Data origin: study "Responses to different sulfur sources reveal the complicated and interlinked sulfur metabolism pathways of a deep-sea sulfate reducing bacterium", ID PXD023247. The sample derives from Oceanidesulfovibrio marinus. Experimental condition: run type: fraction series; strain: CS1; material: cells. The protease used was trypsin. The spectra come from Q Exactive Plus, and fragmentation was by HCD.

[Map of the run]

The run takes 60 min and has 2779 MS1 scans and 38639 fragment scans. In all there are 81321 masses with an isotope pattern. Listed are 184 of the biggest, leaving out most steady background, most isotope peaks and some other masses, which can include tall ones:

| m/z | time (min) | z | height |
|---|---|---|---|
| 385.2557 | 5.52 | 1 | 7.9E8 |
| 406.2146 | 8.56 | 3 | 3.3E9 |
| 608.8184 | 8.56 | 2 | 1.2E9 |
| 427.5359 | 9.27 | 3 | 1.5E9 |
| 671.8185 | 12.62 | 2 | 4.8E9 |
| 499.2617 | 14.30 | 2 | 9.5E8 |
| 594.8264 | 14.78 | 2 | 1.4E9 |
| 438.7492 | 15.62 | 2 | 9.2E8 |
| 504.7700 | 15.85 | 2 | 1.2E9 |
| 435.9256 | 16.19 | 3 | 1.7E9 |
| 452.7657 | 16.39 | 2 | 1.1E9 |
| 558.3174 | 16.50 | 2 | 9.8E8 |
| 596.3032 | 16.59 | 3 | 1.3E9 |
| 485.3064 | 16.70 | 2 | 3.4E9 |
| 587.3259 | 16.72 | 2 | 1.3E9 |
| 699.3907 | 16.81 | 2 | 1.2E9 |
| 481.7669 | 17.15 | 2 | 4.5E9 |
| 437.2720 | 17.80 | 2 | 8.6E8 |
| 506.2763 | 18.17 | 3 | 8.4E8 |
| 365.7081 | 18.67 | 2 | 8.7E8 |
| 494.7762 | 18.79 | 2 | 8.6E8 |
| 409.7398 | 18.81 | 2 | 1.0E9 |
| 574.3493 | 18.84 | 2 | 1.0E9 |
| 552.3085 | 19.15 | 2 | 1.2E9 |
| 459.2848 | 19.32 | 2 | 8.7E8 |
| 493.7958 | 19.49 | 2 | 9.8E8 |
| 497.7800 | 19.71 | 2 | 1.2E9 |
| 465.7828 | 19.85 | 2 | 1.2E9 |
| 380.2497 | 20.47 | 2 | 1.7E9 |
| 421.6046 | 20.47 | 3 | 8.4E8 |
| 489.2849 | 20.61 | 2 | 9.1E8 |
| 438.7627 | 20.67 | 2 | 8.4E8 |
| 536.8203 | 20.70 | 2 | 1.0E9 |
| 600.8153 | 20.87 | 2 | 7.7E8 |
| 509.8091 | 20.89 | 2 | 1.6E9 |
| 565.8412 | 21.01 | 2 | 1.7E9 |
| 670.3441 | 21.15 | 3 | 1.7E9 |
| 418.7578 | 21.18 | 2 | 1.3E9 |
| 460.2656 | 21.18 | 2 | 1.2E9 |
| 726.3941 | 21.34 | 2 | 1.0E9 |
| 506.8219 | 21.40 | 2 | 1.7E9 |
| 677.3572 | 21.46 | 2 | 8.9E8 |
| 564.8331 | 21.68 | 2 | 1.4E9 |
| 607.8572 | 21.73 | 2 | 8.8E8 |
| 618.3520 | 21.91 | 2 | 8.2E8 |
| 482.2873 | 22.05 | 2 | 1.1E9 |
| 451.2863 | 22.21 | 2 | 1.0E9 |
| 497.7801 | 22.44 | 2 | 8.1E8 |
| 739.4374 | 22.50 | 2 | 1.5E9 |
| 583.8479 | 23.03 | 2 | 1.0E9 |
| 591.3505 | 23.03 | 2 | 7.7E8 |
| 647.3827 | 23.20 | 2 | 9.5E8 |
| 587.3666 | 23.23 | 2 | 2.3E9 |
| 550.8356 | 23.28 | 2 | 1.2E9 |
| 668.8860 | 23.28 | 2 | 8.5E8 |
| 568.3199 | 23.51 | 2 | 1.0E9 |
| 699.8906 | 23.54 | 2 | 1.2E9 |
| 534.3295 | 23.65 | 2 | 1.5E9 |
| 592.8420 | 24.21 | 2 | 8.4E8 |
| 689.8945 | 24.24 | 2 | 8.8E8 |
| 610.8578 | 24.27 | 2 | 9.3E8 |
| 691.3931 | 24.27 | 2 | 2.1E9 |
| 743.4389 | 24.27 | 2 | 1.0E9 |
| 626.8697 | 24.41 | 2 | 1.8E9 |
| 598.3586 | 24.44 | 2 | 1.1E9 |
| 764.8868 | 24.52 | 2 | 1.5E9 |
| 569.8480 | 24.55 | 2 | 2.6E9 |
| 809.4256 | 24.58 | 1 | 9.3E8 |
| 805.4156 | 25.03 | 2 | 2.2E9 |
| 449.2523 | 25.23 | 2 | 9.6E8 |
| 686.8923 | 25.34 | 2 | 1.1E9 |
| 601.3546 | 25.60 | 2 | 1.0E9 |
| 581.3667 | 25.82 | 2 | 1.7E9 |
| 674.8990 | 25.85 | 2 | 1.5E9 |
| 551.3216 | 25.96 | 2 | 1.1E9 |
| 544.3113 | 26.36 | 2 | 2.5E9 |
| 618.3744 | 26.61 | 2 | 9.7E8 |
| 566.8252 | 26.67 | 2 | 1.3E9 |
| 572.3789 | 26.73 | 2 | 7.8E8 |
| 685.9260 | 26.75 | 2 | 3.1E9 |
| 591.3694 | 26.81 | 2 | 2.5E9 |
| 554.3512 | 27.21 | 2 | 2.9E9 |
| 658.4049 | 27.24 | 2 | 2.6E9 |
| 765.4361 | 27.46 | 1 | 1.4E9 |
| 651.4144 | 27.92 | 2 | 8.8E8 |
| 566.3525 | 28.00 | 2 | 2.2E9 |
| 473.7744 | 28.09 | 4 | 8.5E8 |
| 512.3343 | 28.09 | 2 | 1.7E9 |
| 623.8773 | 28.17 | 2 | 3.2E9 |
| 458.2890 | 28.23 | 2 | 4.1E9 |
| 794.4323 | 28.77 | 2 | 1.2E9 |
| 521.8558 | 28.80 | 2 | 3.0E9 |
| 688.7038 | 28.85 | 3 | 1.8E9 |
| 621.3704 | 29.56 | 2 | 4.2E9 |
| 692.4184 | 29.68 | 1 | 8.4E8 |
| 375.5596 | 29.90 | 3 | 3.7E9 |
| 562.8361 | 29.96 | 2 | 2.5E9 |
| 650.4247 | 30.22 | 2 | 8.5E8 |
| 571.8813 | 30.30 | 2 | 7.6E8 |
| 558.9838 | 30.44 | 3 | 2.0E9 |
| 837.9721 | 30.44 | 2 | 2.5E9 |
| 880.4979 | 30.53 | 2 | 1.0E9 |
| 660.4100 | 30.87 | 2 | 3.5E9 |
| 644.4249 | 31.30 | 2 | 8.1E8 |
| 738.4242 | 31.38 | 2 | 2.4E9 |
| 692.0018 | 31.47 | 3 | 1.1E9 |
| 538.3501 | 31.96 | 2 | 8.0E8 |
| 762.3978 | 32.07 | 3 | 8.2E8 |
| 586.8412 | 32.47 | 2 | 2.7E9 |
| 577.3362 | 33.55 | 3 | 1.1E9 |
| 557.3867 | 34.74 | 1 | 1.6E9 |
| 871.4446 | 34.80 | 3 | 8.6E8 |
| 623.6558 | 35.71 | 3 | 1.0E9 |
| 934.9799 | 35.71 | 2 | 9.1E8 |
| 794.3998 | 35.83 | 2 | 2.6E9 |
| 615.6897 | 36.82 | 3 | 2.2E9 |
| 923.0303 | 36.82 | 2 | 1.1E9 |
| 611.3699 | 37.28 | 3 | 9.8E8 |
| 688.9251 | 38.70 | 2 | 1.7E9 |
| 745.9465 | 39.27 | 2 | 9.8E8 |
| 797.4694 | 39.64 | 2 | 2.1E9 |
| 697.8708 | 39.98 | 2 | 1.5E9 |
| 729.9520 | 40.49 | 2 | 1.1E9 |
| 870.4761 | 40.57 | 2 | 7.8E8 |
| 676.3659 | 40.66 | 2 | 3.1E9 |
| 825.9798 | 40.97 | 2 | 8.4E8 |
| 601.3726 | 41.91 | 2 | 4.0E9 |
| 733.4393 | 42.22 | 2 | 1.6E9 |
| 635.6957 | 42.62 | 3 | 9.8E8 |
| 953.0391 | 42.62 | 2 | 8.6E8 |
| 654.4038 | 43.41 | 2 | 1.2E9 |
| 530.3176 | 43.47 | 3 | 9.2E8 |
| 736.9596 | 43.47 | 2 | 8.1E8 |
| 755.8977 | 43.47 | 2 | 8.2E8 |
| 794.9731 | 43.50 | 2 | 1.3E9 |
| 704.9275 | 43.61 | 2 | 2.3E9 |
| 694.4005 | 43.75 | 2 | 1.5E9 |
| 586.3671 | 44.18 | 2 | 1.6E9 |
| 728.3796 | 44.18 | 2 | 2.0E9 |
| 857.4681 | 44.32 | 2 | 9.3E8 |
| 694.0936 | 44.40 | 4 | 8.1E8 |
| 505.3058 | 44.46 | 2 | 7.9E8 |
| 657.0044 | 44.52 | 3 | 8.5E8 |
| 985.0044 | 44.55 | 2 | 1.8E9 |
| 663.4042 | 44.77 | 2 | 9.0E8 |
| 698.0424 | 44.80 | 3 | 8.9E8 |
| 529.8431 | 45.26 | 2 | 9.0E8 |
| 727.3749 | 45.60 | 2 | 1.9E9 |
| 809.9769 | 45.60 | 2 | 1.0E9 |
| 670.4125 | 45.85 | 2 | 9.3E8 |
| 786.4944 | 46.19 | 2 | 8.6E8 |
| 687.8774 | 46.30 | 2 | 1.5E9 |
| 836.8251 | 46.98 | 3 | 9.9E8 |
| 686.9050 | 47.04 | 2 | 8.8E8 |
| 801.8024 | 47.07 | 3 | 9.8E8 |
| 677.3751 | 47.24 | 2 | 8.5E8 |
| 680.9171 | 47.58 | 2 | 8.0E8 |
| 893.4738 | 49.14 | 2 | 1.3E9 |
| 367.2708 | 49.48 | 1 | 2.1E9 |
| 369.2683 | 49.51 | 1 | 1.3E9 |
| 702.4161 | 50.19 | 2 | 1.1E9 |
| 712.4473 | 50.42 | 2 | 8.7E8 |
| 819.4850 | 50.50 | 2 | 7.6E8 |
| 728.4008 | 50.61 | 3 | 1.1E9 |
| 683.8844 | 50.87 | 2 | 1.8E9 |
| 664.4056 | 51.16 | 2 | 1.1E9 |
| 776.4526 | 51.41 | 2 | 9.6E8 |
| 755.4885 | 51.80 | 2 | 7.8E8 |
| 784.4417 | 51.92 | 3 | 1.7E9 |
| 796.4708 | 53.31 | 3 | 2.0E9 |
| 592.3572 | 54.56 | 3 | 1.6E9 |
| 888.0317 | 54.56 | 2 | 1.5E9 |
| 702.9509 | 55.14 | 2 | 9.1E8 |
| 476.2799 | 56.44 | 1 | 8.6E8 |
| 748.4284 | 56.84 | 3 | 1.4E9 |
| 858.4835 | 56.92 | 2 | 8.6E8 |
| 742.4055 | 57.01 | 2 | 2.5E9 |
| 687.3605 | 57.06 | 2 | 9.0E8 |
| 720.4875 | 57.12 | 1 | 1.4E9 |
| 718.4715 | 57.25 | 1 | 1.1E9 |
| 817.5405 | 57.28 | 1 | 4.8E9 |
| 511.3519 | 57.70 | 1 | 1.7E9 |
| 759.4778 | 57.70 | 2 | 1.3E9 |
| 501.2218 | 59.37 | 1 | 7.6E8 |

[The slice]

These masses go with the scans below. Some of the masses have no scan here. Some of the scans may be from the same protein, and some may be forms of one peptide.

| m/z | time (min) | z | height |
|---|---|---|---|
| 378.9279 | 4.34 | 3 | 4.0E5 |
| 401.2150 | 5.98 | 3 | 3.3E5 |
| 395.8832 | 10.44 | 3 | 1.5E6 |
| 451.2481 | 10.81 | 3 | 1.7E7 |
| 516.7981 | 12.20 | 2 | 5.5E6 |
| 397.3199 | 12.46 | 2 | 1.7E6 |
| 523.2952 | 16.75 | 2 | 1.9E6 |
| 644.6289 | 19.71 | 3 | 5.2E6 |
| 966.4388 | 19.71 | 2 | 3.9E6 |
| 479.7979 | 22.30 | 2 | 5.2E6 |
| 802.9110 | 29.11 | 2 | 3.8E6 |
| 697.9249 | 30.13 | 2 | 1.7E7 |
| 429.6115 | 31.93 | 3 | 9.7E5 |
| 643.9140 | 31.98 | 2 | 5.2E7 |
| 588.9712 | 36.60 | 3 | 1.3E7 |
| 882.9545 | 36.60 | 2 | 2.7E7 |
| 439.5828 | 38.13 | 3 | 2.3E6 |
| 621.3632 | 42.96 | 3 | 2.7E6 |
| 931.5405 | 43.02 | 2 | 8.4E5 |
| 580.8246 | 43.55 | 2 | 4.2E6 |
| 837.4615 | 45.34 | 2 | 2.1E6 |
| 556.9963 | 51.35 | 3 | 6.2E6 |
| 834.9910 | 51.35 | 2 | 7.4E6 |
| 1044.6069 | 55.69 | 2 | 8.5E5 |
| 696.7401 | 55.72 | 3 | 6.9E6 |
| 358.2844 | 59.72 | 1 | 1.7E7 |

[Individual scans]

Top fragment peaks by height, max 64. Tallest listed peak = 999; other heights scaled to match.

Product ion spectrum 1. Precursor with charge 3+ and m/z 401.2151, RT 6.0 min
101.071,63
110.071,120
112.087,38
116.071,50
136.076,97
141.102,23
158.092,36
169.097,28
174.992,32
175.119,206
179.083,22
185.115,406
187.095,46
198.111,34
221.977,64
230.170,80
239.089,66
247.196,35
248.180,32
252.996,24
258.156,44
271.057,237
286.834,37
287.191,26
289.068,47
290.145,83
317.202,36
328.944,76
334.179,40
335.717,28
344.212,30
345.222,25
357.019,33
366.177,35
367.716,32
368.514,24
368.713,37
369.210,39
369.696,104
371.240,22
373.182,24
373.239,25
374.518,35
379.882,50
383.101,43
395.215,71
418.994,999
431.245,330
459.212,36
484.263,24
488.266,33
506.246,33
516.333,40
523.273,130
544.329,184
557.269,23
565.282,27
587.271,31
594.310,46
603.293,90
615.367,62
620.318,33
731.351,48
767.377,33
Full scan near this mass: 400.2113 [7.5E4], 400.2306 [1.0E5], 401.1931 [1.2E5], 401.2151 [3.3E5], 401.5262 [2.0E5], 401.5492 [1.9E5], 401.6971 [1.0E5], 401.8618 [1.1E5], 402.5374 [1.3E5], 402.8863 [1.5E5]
Peak annotations:
m/z 175.119: y1 +R
m/z 459.212: y3 +HM(+15.99)
m/z 587.271: y4 +Q
m/z 317.202: b1 +(+229.16)-S
m/z 431.245: b2 +N
m/z 544.329: b3 +L
m/z 615.367: b4 +A
m/z 158.092: y1-NH3
m/z 258.156: y2-CH4SO
m/z 523.273: y4-CH4SO
m/z 594.310: y5-CH4SO
m/z 516.333: a3
m/z 379.882: parent-CH4SO³⁺
m/z 395.215: parent-H2O³⁺
m/z 101.071: imm(Q)
m/z 110.071: imm(H)
m/z 112.087: imm(R-NH3)
m/z 230.170: intact tag
Proposed sequence: (+229.16)-SNLAQHM(+15.99)R (0.99)
Protein: HAMP domain-containing protein (E8L03_02695, A0ABX6NCJ1)

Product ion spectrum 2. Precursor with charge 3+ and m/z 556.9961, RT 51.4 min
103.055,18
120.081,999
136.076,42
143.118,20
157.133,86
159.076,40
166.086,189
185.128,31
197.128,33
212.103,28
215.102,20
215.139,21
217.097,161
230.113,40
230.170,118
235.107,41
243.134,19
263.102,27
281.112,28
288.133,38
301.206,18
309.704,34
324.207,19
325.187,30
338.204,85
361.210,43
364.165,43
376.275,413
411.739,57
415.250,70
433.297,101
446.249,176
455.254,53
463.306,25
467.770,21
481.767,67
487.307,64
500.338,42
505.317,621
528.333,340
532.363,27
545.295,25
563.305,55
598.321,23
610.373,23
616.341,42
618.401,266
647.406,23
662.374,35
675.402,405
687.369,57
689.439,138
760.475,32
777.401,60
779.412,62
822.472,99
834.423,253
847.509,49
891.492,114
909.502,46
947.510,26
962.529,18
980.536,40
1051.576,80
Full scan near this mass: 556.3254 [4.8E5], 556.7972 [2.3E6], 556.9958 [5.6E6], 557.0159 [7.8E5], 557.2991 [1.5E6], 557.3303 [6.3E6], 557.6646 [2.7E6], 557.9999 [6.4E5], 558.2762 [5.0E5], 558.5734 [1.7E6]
Peak annotations:
m/z 376.275: y1 +K(+229.16)
m/z 505.317: y2 +E
m/z 618.401: y3 +I
m/z 309.704: y3²⁺
m/z 689.439: y4 +A
m/z 760.475: y5 +A
m/z 847.509: y6 +S
m/z 301.206: b1 +(+229.16)-A
m/z 415.250: b2 +N
m/z 528.333: b3 +L
m/z 675.402: b4 +F
m/z 822.472: b5 +F
m/z 909.502: b6 +S
m/z 980.536: b7 +A
m/z 1051.576: b8 +A
m/z 487.307: y2-H2O
m/z 891.492: b6-H2O
m/z 962.529: b7-H2O
m/z 500.338: a3
m/z 647.406: a4
m/z 157.133: AI-CO internal
m/z 159.076: SA internal
m/z 185.128: AI internal
m/z 212.103: SAA-H2O internal
m/z 215.139: IE-CO internal
m/z 217.097: FS-H2O internal
m/z 230.113: SAA internal
m/z 235.107: FS internal
m/z 243.134: IE internal
m/z 120.081: imm(F)
m/z 230.170: intact tag
Proposed sequence: (+229.16)-ANLFFSAAIEK(+229.16) (0.99)
Protein: Uncharacterized protein (DQK91_15585, A0A6P1ZGZ1)

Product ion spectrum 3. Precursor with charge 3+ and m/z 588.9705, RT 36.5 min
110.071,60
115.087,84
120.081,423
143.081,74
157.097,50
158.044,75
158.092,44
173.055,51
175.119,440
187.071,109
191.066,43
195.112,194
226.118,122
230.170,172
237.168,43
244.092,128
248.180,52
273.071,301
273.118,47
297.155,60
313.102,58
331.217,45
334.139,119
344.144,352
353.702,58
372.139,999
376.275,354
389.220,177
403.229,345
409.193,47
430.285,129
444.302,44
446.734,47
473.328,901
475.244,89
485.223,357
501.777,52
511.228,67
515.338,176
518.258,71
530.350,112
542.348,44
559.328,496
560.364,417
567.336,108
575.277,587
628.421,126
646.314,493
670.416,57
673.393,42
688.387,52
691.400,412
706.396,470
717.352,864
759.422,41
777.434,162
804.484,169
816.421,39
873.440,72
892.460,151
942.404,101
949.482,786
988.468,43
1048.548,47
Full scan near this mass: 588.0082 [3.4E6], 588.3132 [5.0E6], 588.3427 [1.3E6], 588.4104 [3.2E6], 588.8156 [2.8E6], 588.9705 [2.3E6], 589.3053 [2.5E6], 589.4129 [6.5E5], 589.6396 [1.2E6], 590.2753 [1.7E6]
Peak annotations:
m/z 175.119: y1 +R
m/z 403.229: y3 +LD
m/z 518.258: y4 +D
m/z 575.277: y5 +G
m/z 646.314: y6 +A
m/z 717.352: y7 +A
m/z 816.421: y8 +V
m/z 873.440: y9 +G
m/z 988.468: y10 +D
m/z 331.217: b1 +(+229.16)-T
m/z 430.285: b2 +V
m/z 559.328: b3 +E
m/z 706.396: b4 +F
m/z 777.434: b5 +A
m/z 892.460: b6 +D
m/z 949.482: b7 +G
m/z 1048.548: b8 +V
m/z 158.092: y1-NH3
m/z 273.118: y2-NH3
m/z 688.387: b4-H2O
m/z 759.422: b5-H2O
m/z 115.087: AA-CO internal
m/z 143.081: AA internal
m/z 157.097: GV internal
m/z 173.055: DG internal
m/z 187.071: AD internal
m/z 244.092: ADG internal
m/z 334.139: FAD internal
m/z 344.144: DLD internal
m/z 120.081: imm(F)
m/z 230.170: intact tag
Proposed sequence: (+229.16)-TVEFADGVAAGDLDR (0.99)
Protein: HAMP domain-containing protein (E8L03_02695, A0ABX6NCJ1)

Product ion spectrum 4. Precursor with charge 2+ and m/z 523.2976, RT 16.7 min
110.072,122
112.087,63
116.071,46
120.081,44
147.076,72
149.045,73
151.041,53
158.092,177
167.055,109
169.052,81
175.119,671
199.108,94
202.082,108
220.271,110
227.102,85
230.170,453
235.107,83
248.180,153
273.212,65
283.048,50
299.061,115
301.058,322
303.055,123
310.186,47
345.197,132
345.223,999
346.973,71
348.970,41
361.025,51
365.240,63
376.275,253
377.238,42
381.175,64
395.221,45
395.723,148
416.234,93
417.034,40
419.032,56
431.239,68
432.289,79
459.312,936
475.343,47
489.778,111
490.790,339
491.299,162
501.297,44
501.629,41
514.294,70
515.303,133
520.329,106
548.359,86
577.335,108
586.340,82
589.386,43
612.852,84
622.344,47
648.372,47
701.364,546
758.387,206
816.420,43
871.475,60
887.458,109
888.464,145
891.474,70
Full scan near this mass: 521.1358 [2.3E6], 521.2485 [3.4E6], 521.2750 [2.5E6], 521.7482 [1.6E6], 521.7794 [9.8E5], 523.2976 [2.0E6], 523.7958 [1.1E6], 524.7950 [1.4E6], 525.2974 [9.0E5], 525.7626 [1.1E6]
Peak annotations:
m/z 175.119: y1 +R
m/z 345.223: y3 +GI
m/z 345.197: b1 +(+229.16)-D
m/z 416.234: b2 +A
m/z 515.303: b3 +V
m/z 586.340: b4 +A
m/z 701.364: b5 +N(+0.98)
m/z 758.387: b6 +G
m/z 871.475: b7 +I
m/z 158.092: y1-NH3
m/z 514.294: parent-H2O²⁺
m/z 112.087: imm(R-NH3)
m/z 230.170: intact tag
Proposed sequence: (+229.16)-DAVAN(+0.98)GIR (0.99)
Protein: Class II fructose-bisphosphate aldolase family protein (DQK91_18125, A0A6P1ZG87)

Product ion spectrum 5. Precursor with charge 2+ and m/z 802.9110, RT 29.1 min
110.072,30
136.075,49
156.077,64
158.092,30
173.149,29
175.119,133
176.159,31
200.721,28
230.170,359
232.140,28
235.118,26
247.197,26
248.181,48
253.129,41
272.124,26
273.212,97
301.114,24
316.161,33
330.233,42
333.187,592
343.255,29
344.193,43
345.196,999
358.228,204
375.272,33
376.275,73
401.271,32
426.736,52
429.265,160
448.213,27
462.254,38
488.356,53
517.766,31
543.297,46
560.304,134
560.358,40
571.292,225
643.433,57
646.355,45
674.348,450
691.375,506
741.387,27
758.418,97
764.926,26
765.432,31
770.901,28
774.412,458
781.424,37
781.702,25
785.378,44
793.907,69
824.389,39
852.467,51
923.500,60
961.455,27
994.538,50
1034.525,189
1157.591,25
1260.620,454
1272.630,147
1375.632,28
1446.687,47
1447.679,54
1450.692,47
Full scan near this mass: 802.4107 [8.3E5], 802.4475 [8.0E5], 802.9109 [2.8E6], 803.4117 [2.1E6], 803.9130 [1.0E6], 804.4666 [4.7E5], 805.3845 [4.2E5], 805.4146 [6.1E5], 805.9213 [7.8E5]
Peak annotations:
m/z 175.119: y1 +R
m/z 232.140: y2 +G
m/z 333.187: y3 +T
m/z 448.213: y4 +D
m/z 824.389: y8
m/z 1034.525: y10 +PL
m/z 517.766: y10²⁺
m/z 1260.620: y12 +PE
m/z 345.196: b1 +(+229.16)-D
m/z 571.292: b3 +PE
m/z 781.424: b5 +PL
m/z 852.467: b6 +A
m/z 923.500: b7 +A
m/z 994.538: b8 +A
m/z 1272.630: b10 +YD
m/z 158.092: y1-NH3
m/z 316.161: y3-NH3
m/z 543.297: a3
m/z 793.907: parent-H2O²⁺
m/z 136.075: imm(Y)
m/z 230.170: intact tag
Proposed sequence: (+229.16)-DPEPLAAAYDTGR (0.99)
Protein: YkgJ family cysteine cluster protein (E8L03_15045, A0ABX6NKD9)

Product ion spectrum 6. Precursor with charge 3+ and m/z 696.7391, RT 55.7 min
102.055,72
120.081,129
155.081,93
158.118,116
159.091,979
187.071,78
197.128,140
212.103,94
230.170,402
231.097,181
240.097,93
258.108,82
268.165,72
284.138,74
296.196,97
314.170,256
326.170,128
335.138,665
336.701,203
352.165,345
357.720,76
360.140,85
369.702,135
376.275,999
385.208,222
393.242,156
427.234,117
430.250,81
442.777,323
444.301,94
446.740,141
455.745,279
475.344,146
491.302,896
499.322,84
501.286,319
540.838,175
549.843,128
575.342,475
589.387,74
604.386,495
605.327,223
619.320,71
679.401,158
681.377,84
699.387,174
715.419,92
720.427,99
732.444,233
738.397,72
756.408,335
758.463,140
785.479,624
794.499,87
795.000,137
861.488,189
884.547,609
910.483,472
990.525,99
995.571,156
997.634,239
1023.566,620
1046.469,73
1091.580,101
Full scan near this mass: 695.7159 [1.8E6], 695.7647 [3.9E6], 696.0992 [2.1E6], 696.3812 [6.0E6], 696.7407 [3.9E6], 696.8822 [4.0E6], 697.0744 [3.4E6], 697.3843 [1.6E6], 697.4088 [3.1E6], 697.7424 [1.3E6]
Peak annotations:
m/z 376.275: y1 +K(+229.16)
m/z 491.302: y2 +D
m/z 604.386: y3 +L
m/z 732.444: y4 +Q
m/z 861.488: y5 +E
m/z 990.525: y6 +E
m/z 1091.580: y7 +T
m/z 444.301: b2 +(+229.16)-TL
m/z 575.342: b3 +M
m/z 785.479: b5 +PL
m/z 884.547: b6 +V
m/z 997.634: b7 +I
m/z 715.419: y4-NH3
m/z 357.720: y4-H2O²⁺
m/z 360.140: TEE internal
m/z 102.055: imm(E)
m/z 230.170: intact tag
Proposed sequence: (+229.16)-TLMPLVITEEQLDK(+229.16) (0.99)
Protein: 4-aminobutyrate--2-oxoglutarate transaminase (gabT, A0A6P1ZDB3)

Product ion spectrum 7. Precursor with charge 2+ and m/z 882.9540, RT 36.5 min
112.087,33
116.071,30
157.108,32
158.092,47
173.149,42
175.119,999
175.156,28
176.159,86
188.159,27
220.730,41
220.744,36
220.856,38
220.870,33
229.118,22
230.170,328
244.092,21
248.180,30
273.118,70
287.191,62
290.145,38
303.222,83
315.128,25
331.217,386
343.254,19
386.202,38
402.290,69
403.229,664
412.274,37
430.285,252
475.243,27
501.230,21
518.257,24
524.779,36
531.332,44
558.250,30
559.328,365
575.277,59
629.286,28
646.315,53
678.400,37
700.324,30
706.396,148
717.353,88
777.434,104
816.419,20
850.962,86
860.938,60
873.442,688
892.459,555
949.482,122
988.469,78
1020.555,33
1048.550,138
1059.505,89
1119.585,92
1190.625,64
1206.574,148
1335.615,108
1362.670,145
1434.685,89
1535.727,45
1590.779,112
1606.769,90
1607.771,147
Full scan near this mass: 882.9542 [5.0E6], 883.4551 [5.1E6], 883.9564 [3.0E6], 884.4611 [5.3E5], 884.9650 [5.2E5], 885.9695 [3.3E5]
Same neutral mass as scan 3, in a different charge state and at about the same time. Shared peaks include scan 3's y3, y4, y5, y6, y7, y8, y9 and y10.
Peak annotations:
m/z 175.119: y1 +R
m/z 290.145: y2 +D
m/z 403.229: y3 +L
m/z 518.257: y4 +D
m/z 575.277: y5 +G
m/z 646.315: y6 +A
m/z 717.353: y7 +A
m/z 816.419: y8 +V
m/z 873.442: y9 +G
m/z 988.469: y10 +D
m/z 1059.505: y11 +A
m/z 1206.574: y12 +F
m/z 1335.615: y13 +E
m/z 1434.685: y14 +V
m/z 331.217: b1 +(+229.16)-T
m/z 430.285: b2 +V
m/z 559.328: b3 +E
m/z 706.396: b4 +F
m/z 777.434: b5 +A
m/z 892.459: b6 +D
m/z 949.482: b7 +G
m/z 1048.550: b8 +V
m/z 1119.585: b9 +A
m/z 1190.625: b10 +A
m/z 1362.670: b12 +GD
m/z 1590.779: b14 +LD
m/z 157.108: y1-H2O
m/z 158.092: y1-NH3
m/z 273.118: y2-NH3
m/z 386.202: y3-NH3
m/z 501.230: y4-NH3
m/z 558.250: y5-NH3
m/z 629.286: y6-NH3
m/z 700.324: y7-NH3
m/z 412.274: b2-H2O
m/z 303.222: a1
m/z 402.290: a2
m/z 531.332: a3
m/z 678.400: a4
m/z 1020.555: a8
m/z 229.118: VE internal
m/z 244.092: ADG internal
m/z 315.128: AAGD internal
m/z 112.087: imm(R-NH3)
m/z 230.170: intact tag
Proposed sequence: (+229.16)-TVEFADGVAAGDLDR (0.99)
Protein: HAMP domain-containing protein (E8L03_02695, A0ABX6NCJ1)

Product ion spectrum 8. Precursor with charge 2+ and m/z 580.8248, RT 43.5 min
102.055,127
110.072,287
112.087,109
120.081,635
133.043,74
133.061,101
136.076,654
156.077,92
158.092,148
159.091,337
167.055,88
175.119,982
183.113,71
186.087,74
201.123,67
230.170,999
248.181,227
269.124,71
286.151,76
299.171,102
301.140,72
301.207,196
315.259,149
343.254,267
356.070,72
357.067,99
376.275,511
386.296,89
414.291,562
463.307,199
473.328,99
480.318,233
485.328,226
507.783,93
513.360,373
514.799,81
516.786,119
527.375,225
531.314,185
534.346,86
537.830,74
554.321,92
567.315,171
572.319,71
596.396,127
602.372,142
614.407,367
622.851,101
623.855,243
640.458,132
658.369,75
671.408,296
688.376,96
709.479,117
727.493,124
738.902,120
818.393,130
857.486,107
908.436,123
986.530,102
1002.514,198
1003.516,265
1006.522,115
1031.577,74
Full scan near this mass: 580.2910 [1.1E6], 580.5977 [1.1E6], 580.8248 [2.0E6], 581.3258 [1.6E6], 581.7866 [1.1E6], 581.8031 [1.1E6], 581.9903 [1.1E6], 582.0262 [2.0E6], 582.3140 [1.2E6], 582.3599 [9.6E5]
Peak annotations:
m/z 175.119: y1 +R
m/z 818.393: y6
m/z 343.254: b1 +(+229.16)-L
m/z 414.291: b2 +A
m/z 485.328: b3 +A
m/z 671.408: b4 +W
m/z 857.486: b5 +W
m/z 986.530: b6 +E
m/z 158.092: y1-NH3
m/z 286.151: y2-H2O
m/z 315.259: a1
m/z 386.296: a2
m/z 102.055: imm(E)
m/z 112.087: imm(R-NH3)
m/z 159.091: imm(W)
m/z 230.170: intact tag
Proposed sequence: (+229.16)-LAAWWER (0.98)
Protein: Cobalamin biosynthesis protein CobD (cobD, A0ABX6NGB2)

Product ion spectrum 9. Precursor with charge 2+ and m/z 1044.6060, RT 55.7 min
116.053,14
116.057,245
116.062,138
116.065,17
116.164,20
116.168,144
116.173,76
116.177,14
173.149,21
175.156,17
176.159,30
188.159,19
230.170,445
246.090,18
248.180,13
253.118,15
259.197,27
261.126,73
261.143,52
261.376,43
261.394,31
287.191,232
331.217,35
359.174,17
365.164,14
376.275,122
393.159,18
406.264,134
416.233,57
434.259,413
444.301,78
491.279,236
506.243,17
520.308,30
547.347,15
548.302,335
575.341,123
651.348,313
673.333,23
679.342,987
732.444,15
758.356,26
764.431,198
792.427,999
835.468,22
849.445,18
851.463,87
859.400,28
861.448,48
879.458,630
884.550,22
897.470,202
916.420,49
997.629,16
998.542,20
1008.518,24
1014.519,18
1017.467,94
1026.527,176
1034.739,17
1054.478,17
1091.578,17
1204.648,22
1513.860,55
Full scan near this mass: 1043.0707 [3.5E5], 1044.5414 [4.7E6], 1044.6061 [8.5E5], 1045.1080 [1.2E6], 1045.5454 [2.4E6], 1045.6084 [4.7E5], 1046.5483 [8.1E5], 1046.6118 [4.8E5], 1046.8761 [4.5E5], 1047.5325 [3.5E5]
Same neutral mass as scan 6, at another charge and at about the same time. Recurring here: that scan's b2, b3, b6, b7, y1, y4 and y7.
Peak annotations:
m/z 376.275: y1 +K(+229.16)
m/z 732.444: y4 +QLD
m/z 1091.578: y7 +TEE
m/z 1204.648: y8 +I
m/z 1513.860: y11 +PLV
m/z 331.217: b1 +(+229.16)-T
m/z 444.301: b2 +L
m/z 575.341: b3 +M
m/z 884.550: b6 +PLV
m/z 997.629: b7 +I
m/z 547.347: a3
m/z 230.170: intact tag
Proposed sequence: (+229.16)-TLMPLVITEEQLDK(+229.16) (0.90)
Protein: 4-aminobutyrate--2-oxoglutarate transaminase (gabT, A0A6P1ZDB3)

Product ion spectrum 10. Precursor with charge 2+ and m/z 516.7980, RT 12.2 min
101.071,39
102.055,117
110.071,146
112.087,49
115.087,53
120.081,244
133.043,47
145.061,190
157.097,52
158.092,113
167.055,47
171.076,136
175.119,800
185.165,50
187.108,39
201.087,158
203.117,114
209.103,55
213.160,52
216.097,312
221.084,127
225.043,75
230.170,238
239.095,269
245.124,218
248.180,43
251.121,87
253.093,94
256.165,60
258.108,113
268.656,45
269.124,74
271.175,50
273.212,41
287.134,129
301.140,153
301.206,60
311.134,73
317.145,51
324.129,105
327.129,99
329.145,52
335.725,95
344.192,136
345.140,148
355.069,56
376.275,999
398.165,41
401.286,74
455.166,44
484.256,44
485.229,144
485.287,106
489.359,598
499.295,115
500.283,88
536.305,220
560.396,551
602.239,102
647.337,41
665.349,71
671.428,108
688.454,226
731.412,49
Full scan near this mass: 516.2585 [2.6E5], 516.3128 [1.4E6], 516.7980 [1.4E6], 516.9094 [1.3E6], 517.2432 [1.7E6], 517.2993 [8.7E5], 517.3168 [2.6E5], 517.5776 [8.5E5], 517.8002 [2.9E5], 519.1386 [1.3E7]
Peak annotations:
m/z 376.275: y1 +K(+229.16)
m/z 489.359: y2 +L
m/z 560.396: y3 +A
m/z 688.454: y4 +Q
m/z 145.061: b2 +SG
m/z 216.097: b3 +A
m/z 345.140: b4 +E
m/z 671.428: y4-NH3
m/z 327.129: b4-H2O
m/z 317.145: a4
m/z 258.108: GAE internal
m/z 311.134: AEQ-H2O internal
m/z 329.145: AEQ internal
m/z 101.071: imm(Q)
m/z 102.055: imm(E)
m/z 230.170: intact tag
Proposed sequence: SGAEQALK(+229.16) (0.99)
Protein: Universal stress protein (DQK91_10400, A0A6P1ZH92)

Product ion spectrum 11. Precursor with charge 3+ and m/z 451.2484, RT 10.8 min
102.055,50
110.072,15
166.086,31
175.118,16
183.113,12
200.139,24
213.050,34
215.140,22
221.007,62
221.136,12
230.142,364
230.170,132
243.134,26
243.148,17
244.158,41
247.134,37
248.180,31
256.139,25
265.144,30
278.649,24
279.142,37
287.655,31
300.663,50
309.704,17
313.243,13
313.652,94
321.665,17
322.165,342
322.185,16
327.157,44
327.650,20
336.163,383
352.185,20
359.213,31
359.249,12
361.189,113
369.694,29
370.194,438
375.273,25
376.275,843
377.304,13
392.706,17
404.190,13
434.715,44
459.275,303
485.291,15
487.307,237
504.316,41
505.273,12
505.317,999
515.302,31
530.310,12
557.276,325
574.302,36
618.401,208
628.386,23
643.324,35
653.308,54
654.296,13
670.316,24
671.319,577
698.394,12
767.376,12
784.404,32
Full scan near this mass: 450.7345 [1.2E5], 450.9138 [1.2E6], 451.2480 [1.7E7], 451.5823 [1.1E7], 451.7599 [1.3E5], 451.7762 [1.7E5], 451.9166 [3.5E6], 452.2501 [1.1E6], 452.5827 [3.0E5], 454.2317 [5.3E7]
Peak annotations: no ion series assigned
Proposed sequence: unidentified

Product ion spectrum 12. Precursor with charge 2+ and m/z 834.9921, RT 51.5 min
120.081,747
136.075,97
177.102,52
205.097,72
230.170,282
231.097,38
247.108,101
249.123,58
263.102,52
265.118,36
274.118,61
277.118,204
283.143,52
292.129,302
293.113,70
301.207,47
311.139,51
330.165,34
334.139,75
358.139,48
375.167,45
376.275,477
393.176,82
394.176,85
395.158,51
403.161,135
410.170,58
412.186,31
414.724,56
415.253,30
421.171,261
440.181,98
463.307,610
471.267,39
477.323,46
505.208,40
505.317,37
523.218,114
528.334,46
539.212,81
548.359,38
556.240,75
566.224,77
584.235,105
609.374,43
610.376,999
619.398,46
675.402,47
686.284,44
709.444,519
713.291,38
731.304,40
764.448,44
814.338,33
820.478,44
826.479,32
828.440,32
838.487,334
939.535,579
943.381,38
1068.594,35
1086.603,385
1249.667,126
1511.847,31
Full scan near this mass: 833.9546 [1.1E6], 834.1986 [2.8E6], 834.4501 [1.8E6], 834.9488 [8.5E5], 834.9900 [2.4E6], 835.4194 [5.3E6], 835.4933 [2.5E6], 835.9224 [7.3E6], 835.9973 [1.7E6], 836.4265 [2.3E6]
The same neutral mass as scan 2, at another charge and at about the same time. Shared peaks include scan 2's b1, b2, b3, b4, y1 and y2.
Peak annotations:
m/z 376.275: y1 +K(+229.16)
m/z 505.317: y2 +E
m/z 301.207: b1 +(+229.16)-A
m/z 415.253: b2 +N
m/z 528.334: b3 +L
m/z 675.402: b4 +F
m/z 826.479: parent-NH3²⁺
m/z 120.081: imm(F)
m/z 230.170: intact tag
Proposed sequence: (+229.16)-ANLFFSAAIEK(+229.16) (0.98)
Protein: Uncharacterized protein (DQK91_15585, A0A6P1ZGZ1)

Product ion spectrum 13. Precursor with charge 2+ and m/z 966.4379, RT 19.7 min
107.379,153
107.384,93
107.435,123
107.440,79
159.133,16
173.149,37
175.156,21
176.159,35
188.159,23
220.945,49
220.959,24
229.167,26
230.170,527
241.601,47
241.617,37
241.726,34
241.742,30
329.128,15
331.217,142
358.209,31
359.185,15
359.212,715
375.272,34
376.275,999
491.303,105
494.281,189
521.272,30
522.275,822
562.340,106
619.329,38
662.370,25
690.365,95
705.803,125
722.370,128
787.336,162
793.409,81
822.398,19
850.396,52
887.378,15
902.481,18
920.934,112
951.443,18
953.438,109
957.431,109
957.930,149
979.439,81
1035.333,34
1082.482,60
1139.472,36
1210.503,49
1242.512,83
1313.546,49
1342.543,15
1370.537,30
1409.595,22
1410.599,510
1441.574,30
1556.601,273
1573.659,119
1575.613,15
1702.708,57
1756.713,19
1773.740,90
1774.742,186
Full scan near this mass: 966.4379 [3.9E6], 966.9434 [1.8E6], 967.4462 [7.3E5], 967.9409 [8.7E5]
Peak annotations:
m/z 376.275: y1 +K(+229.16)
m/z 491.303: y2 +D
m/z 562.340: y3 +A
m/z 722.370: y4 +C(+57.02)
m/z 793.409: y5 +A
m/z 953.438: y6 +C(+57.02)
m/z 1082.482: y7 +E
m/z 1242.512: y8 +C(+57.02)
m/z 1313.546: y9 +A
m/z 1410.599: y10 +P
m/z 705.803: y10²⁺
m/z 1573.659: y11 +Y
m/z 787.336: y11²⁺
m/z 359.212: b1 +(+229.16)-E
m/z 522.275: b2 +Y
m/z 619.329: b3 +P
m/z 690.365: b4 +A
m/z 850.396: b5 +C(+57.02)
m/z 979.439: b6 +E
m/z 1139.472: b7 +C(+57.02)
m/z 1210.503: b8 +A
m/z 1370.537: b9 +C(+57.02)
m/z 1441.574: b10 +A
m/z 1556.601: b11 +D
m/z 331.217: a1
m/z 494.281: a2
m/z 662.370: a4
m/z 822.398: a5
m/z 951.443: a6
m/z 1342.543: a9
m/z 957.431: parent-H2O²⁺
m/z 957.930: parent-NH3²⁺
m/z 329.128: PAC(+57.02) internal
m/z 230.170: intact tag
Proposed sequence: (+229.16)-EYPAC(+57.02)EC(+57.02)AC(+57.02)ADK(+229.16) (0.99)
Protein: 4-aminobutyrate--2-oxoglutarate transaminase (gabT, A0A6P1ZDB3)

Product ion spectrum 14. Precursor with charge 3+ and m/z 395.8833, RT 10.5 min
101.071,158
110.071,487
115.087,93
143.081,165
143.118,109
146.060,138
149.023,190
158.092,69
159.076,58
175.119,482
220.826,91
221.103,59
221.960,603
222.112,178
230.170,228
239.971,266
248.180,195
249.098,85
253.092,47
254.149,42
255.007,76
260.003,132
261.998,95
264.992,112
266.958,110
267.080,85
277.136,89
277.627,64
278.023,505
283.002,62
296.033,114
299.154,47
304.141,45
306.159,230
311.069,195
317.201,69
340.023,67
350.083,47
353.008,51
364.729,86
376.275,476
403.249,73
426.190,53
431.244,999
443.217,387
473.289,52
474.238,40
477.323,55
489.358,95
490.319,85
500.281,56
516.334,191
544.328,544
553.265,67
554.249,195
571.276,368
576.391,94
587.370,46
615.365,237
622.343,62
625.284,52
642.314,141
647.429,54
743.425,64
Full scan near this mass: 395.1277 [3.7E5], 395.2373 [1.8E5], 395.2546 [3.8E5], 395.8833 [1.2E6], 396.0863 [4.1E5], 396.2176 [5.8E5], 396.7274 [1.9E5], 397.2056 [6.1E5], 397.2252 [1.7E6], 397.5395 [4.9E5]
Against scan 1, the neutral mass is about 16.00 Da lighter. The peaks in common include scan 1's b1, b2, b3, b4 and y1. Shifted by that mass: that scan's y3 to 443.217, y4 to 571.276.
Peak annotations:
m/z 175.119: y1 +R
m/z 306.159: y2 +M
m/z 443.217: y3 +H
m/z 222.112: y3²⁺
m/z 571.276: y4 +Q
m/z 642.314: y5 +A
m/z 317.201: b1 +(+229.16)-S
m/z 431.244: b2 +N
m/z 544.328: b3 +L
m/z 615.365: b4 +A
m/z 743.425: b5 +Q
m/z 158.092: y1-NH3
m/z 426.190: y3-NH3
m/z 553.265: y4-H2O
m/z 554.249: y4-NH3
m/z 277.627: y4-NH3²⁺
m/z 625.284: y5-NH3
m/z 403.249: a2
m/z 516.334: a3
m/z 587.370: a4
m/z 101.071: imm(Q)
m/z 110.071: imm(H)
m/z 230.170: intact tag
Proposed sequence: (+229.16)-SNLAQHMR (0.99)
Protein: HAMP domain-containing protein (E8L03_02695, A0ABX6NCJ1)

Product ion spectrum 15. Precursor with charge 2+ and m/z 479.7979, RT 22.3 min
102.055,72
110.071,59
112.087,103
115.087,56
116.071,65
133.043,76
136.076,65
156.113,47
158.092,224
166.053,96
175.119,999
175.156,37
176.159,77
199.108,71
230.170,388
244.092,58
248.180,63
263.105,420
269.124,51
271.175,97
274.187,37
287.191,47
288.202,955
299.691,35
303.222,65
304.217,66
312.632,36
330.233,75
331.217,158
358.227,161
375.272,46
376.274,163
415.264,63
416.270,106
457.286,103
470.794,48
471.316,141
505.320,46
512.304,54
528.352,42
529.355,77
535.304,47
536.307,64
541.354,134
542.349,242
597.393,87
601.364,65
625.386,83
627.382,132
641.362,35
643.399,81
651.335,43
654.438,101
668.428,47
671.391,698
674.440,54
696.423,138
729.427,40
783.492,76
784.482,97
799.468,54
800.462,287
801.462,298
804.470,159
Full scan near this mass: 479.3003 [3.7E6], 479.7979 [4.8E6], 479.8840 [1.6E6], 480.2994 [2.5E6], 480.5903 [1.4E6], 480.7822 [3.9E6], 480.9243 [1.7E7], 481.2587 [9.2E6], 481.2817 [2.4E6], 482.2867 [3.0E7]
Peak annotations:
m/z 175.119: y1 +R
m/z 288.202: y2 +L
m/z 471.316: b3 +(+229.16)-AAV
m/z 542.349: b4 +A
m/z 671.391: b5 +E
m/z 784.482: b6 +L
m/z 158.092: y1-NH3
m/z 271.175: y2-NH3
m/z 641.362: y6-NH3
m/z 643.399: a5
m/z 470.794: parent-H2O²⁺
m/z 102.055: imm(E)
m/z 112.087: imm(R-NH3)
m/z 230.170: intact tag
Proposed sequence: (+229.16)-AAVAELR (0.35)
Protein: ABC transporter permease (DQK91_18645, A0A6P1ZD64), if the peptide is right

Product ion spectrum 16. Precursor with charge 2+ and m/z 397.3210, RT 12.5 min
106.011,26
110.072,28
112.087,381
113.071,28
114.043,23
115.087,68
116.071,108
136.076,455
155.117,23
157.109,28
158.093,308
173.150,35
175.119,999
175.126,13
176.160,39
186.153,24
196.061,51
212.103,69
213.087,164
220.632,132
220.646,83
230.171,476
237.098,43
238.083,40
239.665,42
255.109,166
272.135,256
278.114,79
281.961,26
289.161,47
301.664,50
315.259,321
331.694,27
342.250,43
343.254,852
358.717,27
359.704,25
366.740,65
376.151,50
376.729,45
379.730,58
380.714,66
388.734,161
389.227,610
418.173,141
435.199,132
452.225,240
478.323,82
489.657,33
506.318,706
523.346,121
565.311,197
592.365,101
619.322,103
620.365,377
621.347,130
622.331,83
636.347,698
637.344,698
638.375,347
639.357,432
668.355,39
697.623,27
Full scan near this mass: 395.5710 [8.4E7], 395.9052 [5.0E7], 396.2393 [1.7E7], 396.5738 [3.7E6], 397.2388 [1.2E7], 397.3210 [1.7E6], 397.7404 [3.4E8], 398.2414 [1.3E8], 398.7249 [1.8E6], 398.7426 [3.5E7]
Peak annotations: no ion series assigned
Proposed sequence: not identified

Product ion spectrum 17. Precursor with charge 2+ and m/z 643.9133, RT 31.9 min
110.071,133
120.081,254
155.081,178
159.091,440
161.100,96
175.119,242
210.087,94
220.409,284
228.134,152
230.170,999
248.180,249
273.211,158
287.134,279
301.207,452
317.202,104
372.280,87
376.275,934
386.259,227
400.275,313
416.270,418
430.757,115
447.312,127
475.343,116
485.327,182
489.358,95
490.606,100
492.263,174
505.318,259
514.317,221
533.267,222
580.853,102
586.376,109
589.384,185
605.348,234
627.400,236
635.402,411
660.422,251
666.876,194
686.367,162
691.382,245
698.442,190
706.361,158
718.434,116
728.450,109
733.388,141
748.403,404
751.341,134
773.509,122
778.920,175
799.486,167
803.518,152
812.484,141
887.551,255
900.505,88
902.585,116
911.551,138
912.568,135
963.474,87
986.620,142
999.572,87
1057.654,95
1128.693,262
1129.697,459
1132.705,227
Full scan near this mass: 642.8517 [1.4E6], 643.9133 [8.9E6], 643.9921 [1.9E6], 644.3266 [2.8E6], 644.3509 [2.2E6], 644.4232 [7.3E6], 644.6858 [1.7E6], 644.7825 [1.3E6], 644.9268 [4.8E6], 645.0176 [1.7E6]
Peak annotations:
m/z 376.275: y1 +K(+229.16)
m/z 475.343: y2 +V
m/z 589.384: y3 +N
m/z 660.422: y4 +A
m/z 773.509: y5 +L
m/z 887.551: y6 +N
m/z 986.620: y7 +V
m/z 301.207: b1 +(+229.16)-A
m/z 400.275: b2 +V
m/z 514.317: b3 +N
m/z 627.400: b4 +L
m/z 698.442: b5 +A
m/z 812.484: b6 +N
m/z 911.551: b7 +V
m/z 273.211: a1
m/z 372.280: a2
m/z 635.402: parent-NH3²⁺
m/z 230.170: intact tag
Proposed sequence: (+229.16)-AVNLANVK(+229.16) (0.99)
Protein: HAMP domain-containing protein (E8L03_02695, A0ABX6NCJ1)
Probably mixed in: (+229.16)-GVVTAAAIK(+229.16), 2+, precursor 644.42. Ions: b2 386.259, b3 485.327, y2 489.358, b4 586.376, b6 728.450, b7 799.486, y6 803.518, y7 902.585, b8 912.568

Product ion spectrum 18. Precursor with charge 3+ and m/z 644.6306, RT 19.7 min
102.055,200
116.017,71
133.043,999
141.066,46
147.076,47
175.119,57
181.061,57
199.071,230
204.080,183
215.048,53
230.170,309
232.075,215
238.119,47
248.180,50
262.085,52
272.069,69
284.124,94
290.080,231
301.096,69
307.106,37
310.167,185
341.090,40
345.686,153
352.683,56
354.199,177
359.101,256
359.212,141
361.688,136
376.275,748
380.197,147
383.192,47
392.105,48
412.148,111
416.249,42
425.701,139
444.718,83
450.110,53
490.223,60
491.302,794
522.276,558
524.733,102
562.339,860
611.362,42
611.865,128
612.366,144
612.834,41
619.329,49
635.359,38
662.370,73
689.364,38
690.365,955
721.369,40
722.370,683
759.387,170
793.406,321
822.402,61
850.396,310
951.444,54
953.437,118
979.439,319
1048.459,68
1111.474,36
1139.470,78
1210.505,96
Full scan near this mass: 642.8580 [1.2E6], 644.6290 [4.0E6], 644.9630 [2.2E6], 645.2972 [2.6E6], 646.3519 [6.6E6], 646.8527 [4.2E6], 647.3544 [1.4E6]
The same neutral mass as scan 13, in a different charge state and at about the same time. The peaks in common include scan 13's b7, b8, y1, y2, y3, y4, y5 and y6.
Peak annotations:
m/z 376.275: y1 +K(+229.16)
m/z 491.302: y2 +D
m/z 562.339: y3 +A
m/z 722.370: y4 +C(+57.02)
m/z 361.688: y4²⁺
m/z 793.406: y5 +A
m/z 953.437: y6 +C(+57.02)
m/z 359.212: b1 +(+229.16)-E
m/z 522.276: b2 +Y
m/z 619.329: b3 +P
m/z 690.365: b4 +A
m/z 850.396: b5 +C(+57.02)
m/z 979.439: b6 +E
m/z 1139.470: b7 +C(+57.02)
m/z 1210.505: b8 +A
m/z 352.683: y4-H2O²⁺
m/z 662.370: a4
m/z 822.402: a5
m/z 951.444: a6
m/z 1111.474: a7
m/z 204.080: AC(+57.02)-CO internal
m/z 232.075: AC(+57.02) internal
m/z 262.085: C(+57.02)E-CO internal
m/z 272.069: C(+57.02)E-H2O internal
m/z 290.080: C(+57.02)E internal
m/z 392.105: C(+57.02)AC(+57.02) internal
m/z 450.110: C(+57.02)EC(+57.02) internal
m/z 102.055: imm(E)
m/z 133.043: imm(C(cam))
m/z 230.170: intact tag
Proposed sequence: (+229.16)-EYPAC(+57.02)EC(+57.02)AC(+57.02)ADK(+229.16) (0.99)
Protein: 4-aminobutyrate--2-oxoglutarate transaminase (gabT, A0A6P1ZDB3)

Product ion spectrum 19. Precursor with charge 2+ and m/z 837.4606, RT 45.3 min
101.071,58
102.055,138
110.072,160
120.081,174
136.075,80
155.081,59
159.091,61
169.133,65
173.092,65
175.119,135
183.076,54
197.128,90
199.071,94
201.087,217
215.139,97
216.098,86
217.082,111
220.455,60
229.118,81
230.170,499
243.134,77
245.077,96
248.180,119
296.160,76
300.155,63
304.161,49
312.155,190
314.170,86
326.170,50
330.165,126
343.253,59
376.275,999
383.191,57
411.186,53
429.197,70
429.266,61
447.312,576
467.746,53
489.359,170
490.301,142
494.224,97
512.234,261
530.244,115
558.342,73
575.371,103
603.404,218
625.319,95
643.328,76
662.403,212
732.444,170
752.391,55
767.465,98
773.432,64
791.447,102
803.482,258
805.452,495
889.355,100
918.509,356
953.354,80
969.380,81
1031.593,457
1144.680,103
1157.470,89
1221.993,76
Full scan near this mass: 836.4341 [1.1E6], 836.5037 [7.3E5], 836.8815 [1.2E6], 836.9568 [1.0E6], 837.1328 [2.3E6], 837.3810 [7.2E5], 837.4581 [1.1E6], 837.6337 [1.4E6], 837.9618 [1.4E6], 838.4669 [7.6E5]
Peak annotations:
m/z 376.275: y1 +K(+229.16)
m/z 489.359: y2 +L
m/z 603.404: y3 +N
m/z 732.444: y4 +E
m/z 803.482: y5 +A
m/z 918.509: y6 +D
m/z 1031.593: y7 +L
m/z 1144.680: y8 +I
m/z 201.087: b2 +EA
m/z 314.170: b3 +L
m/z 429.197: b4 +D
m/z 530.244: b5 +T
m/z 643.328: b6 +I
m/z 183.076: b2-H2O
m/z 296.160: b3-H2O
m/z 411.186: b4-H2O
m/z 512.234: b5-H2O
m/z 625.319: b6-H2O
m/z 102.055: a1
m/z 173.092: a2
m/z 197.128: TI-H2O internal
m/z 199.071: DT-H2O internal
m/z 215.139: TI internal
m/z 217.082: DT internal
m/z 229.118: LD internal
m/z 300.155: ALD internal
m/z 312.155: LDT-H2O internal
m/z 330.165: LDT internal
m/z 230.170: intact tag
Proposed sequence: EALDTILDAENLK(+229.16) (0.99)
Protein: HAMP domain-containing protein (E8L03_02695, A0ABX6NCJ1)

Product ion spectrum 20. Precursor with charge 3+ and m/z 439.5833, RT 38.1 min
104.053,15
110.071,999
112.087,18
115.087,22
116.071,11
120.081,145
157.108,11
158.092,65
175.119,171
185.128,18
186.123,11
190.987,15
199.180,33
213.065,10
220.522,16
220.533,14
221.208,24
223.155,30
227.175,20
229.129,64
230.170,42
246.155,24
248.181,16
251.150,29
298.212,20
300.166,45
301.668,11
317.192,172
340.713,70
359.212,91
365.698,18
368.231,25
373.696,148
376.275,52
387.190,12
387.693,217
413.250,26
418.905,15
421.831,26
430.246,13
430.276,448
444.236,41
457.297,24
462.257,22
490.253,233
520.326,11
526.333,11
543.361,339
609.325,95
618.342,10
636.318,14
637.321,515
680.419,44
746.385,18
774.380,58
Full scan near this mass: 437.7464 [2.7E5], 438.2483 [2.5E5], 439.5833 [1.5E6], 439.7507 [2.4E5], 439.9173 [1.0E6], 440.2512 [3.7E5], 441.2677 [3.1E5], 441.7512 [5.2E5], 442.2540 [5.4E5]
Peak annotations:
m/z 175.119: y1 +R
m/z 246.155: y2 +A
m/z 317.192: y3 +A
m/z 430.276: y4 +L
m/z 543.361: y5 +L
m/z 680.419: y6 +H
m/z 340.713: y6²⁺
m/z 359.212: b1 +(+229.16)-E
m/z 490.253: b2 +M
m/z 637.321: b3 +F
m/z 774.380: b4 +H
m/z 387.693: b4²⁺
m/z 444.236: b5²⁺ +L
m/z 157.108: y1-H2O
m/z 158.092: y1-NH3
m/z 229.129: y2-NH3
m/z 300.166: y3-NH3
m/z 413.250: y4-NH3
m/z 526.333: y5-NH3
m/z 462.257: a2
m/z 609.325: a3
m/z 746.385: a4
m/z 185.128: LA internal
m/z 199.180: LL-CO internal
m/z 223.155: HL-CO internal
m/z 227.175: LL internal
m/z 251.150: HL internal
m/z 298.212: LLA internal
m/z 104.053: imm(M)
m/z 110.071: imm(H)
m/z 112.087: imm(R-NH3)
m/z 120.081: imm(F)
m/z 230.170: intact tag
Proposed sequence: (+229.16)-EMFHLLAAR (0.99)
Protein: ATP-binding cassette domain-containing protein (DQK91_08595, A0A6P1ZHH9)

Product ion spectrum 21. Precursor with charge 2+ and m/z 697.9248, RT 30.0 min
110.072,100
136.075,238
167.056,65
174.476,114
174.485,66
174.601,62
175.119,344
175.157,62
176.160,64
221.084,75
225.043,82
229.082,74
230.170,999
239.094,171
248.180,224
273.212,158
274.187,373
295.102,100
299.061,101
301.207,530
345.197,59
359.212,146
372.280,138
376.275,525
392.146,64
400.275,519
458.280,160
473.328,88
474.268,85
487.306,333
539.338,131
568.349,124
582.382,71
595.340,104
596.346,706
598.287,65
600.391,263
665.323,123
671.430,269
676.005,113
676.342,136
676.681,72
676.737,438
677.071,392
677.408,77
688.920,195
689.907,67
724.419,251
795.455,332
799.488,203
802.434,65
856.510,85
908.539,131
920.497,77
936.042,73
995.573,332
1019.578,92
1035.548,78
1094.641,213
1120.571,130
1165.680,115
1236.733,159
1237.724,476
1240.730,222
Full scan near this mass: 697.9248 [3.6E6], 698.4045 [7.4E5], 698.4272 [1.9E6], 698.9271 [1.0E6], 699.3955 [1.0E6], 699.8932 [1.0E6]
Peak annotations:
m/z 376.275: y1 +K(+229.16)
m/z 539.338: y2 +Y
m/z 724.419: y4 +QG
m/z 795.455: y5 +A
m/z 908.539: y6 +L
m/z 995.573: y7 +S
m/z 1094.641: y8 +V
m/z 301.207: b1 +(+229.16)-A
m/z 400.275: b2 +V
m/z 487.306: b3 +S
m/z 600.391: b4 +L
m/z 671.430: b5 +A
m/z 799.488: b6 +Q
m/z 856.510: b7 +G
m/z 1019.578: b8 +Y
m/z 582.382: b4-H2O
m/z 273.212: a1
m/z 372.280: a2
m/z 688.920: parent-H2O²⁺
m/z 136.075: imm(Y)
m/z 230.170: intact tag
Proposed sequence: (+229.16)-AVSLAQGYK(+229.16) (0.99)
Protein: Universal stress protein (DQK91_10400, A0A6P1ZH92)

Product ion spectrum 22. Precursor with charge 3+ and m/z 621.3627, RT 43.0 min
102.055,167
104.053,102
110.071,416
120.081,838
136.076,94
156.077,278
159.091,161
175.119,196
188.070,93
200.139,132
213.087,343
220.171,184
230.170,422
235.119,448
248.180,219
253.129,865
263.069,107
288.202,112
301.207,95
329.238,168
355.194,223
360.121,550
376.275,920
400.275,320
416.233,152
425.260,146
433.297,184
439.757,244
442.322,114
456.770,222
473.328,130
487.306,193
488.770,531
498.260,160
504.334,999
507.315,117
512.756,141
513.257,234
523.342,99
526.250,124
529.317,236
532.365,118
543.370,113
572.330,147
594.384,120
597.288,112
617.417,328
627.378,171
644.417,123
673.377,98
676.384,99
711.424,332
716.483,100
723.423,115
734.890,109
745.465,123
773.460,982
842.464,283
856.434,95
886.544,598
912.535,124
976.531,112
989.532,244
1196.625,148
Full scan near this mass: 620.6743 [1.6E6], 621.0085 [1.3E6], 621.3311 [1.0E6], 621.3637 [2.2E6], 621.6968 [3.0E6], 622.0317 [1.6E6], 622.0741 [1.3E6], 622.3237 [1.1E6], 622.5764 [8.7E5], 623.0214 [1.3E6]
Peak annotations:
m/z 376.275: y1 +K(+229.16)
m/z 504.334: y2 +Q
m/z 617.417: y3 +I
m/z 976.531: y6 +PDM(+15.99)
m/z 488.770: y6²⁺
m/z 329.238: b1 +(+229.16)-V
m/z 442.322: b2 +L
m/z 543.370: b3 +T
m/z 644.417: b4 +T
m/z 773.460: b5 +E
m/z 886.544: b6 +L
m/z 487.306: y2-NH3
m/z 912.535: y6-CH4SO
m/z 456.770: y6-CH4SO²⁺
m/z 745.465: a5
m/z 360.121: PDM(+15.99) internal
m/z 102.055: imm(E)
m/z 104.053: imm(M)
m/z 230.170: intact tag
Proposed sequence: (+229.16)-VLTTELPDM(+15.99)IQK(+229.16) (0.99)
Protein: HAMP domain-containing protein (E8L03_02695, A0ABX6NCJ1)

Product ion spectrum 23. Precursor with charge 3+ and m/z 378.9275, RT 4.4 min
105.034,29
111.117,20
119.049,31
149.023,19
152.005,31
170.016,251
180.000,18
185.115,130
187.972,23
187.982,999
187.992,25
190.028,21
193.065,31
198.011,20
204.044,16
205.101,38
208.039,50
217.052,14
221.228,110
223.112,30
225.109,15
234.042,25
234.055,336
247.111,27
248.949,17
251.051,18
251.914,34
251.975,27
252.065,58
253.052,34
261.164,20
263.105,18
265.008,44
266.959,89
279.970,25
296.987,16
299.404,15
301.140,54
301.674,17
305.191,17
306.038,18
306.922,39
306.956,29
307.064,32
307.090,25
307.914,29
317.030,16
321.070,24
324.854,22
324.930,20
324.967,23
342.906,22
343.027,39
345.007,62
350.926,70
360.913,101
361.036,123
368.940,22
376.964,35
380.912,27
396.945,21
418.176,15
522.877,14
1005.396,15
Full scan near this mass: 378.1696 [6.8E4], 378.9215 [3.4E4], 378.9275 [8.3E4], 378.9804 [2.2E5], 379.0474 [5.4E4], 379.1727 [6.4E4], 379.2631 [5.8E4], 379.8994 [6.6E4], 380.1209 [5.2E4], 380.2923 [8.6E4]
Peak annotations: no ion series assigned
Proposed sequence: no confident match

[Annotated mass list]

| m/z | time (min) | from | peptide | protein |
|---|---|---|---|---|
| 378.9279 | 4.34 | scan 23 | unknown | - |
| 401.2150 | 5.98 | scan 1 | (+229.16)-SNLAQHM(+15.99)R | HAMP domain-containing protein (A0ABX6NCJ1) |
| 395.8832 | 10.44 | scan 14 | (+229.16)-SNLAQHMR | HAMP domain-containing protein (A0ABX6NCJ1) |
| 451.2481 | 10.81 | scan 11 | unknown | - |
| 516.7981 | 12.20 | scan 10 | SGAEQALK(+229.16) | Universal stress protein (A0A6P1ZH92) |
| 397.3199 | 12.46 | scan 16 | unknown | - |
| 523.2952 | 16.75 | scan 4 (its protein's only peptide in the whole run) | (+229.16)-DAVAN(+0.98)GIR | Class II fructose-bisphosphate aldolase family protein (A0A6P1ZG87) (rests on one peptide) |
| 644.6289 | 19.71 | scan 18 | (+229.16)-EYPAC(+57.02)EC(+57.02)AC(+57.02)ADK(+229.16) | gabT |
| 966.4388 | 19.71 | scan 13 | (+229.16)-EYPAC(+57.02)EC(+57.02)AC(+57.02)ADK(+229.16) | gabT |
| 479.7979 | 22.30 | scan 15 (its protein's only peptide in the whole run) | (+229.16)-AAVAELR (only a guess) | ABC transporter permease (A0A6P1ZD64), if the peptide is right (rests on one peptide) |
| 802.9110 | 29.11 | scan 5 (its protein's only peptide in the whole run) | (+229.16)-DPEPLAAAYDTGR | YkgJ family cysteine cluster protein (A0ABX6NKD9) (rests on one peptide) |
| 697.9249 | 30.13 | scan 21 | (+229.16)-AVSLAQGYK(+229.16) | Universal stress protein (A0A6P1ZH92) |
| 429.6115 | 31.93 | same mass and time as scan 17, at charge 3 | (+229.16)-AVNLANVK(+229.16) | HAMP domain-containing protein (A0ABX6NCJ1) |
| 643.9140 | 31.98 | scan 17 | (+229.16)-AVNLANVK(+229.16) | HAMP domain-containing protein (A0ABX6NCJ1) |
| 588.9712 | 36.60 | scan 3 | (+229.16)-TVEFADGVAAGDLDR | HAMP domain-containing protein (A0ABX6NCJ1) |
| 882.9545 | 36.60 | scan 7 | (+229.16)-TVEFADGVAAGDLDR | HAMP domain-containing protein (A0ABX6NCJ1) |
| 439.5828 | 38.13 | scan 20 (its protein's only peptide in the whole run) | (+229.16)-EMFHLLAAR | ATP-binding cassette domain-containing protein (A0A6P1ZHH9) (rests on one peptide) |
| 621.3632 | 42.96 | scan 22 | (+229.16)-VLTTELPDM(+15.99)IQK(+229.16) | HAMP domain-containing protein (A0ABX6NCJ1) |
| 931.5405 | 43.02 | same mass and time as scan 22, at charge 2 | (+229.16)-VLTTELPDM(+15.99)IQK(+229.16) | HAMP domain-containing protein (A0ABX6NCJ1) |
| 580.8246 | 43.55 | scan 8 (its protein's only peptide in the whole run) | (+229.16)-LAAWWER | cobD (rests on one peptide) |
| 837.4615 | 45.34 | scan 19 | EALDTILDAENLK(+229.16) | HAMP domain-containing protein (A0ABX6NCJ1) |
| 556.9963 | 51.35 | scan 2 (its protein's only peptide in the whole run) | (+229.16)-ANLFFSAAIEK(+229.16) | Uncharacterized protein (A0A6P1ZGZ1) (rests on one peptide) |
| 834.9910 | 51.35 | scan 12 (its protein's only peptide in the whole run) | (+229.16)-ANLFFSAAIEK(+229.16) | Uncharacterized protein (A0A6P1ZGZ1) (rests on one peptide) |
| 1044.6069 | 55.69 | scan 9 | (+229.16)-TLMPLVITEEQLDK(+229.16) | gabT |
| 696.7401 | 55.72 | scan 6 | (+229.16)-TLMPLVITEEQLDK(+229.16) | gabT |
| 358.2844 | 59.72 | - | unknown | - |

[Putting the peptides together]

- Scans 1, 3, 7, 14, 17, 19 and 22: 5 peptides of HAMP domain-containing protein (E8L03_02695, A0ABX6NCJ1). These scans cover residues 48-55, 197-204, 269-280, 308-320 and 368-382 of its 732 residues.
- Scans 6, 9, 13 and 18: 2 peptides of 4-aminobutyrate--2-oxoglutarate transaminase (gabT, A0A6P1ZDB3). These scans cover residues 183-194 and 407-420 of its 434 residues.
- Scans 10 and 21: 2 peptides of Universal stress protein (DQK91_10400, A0A6P1ZH92). These scans cover residues 29-37 and 79-86 of its 170 residues.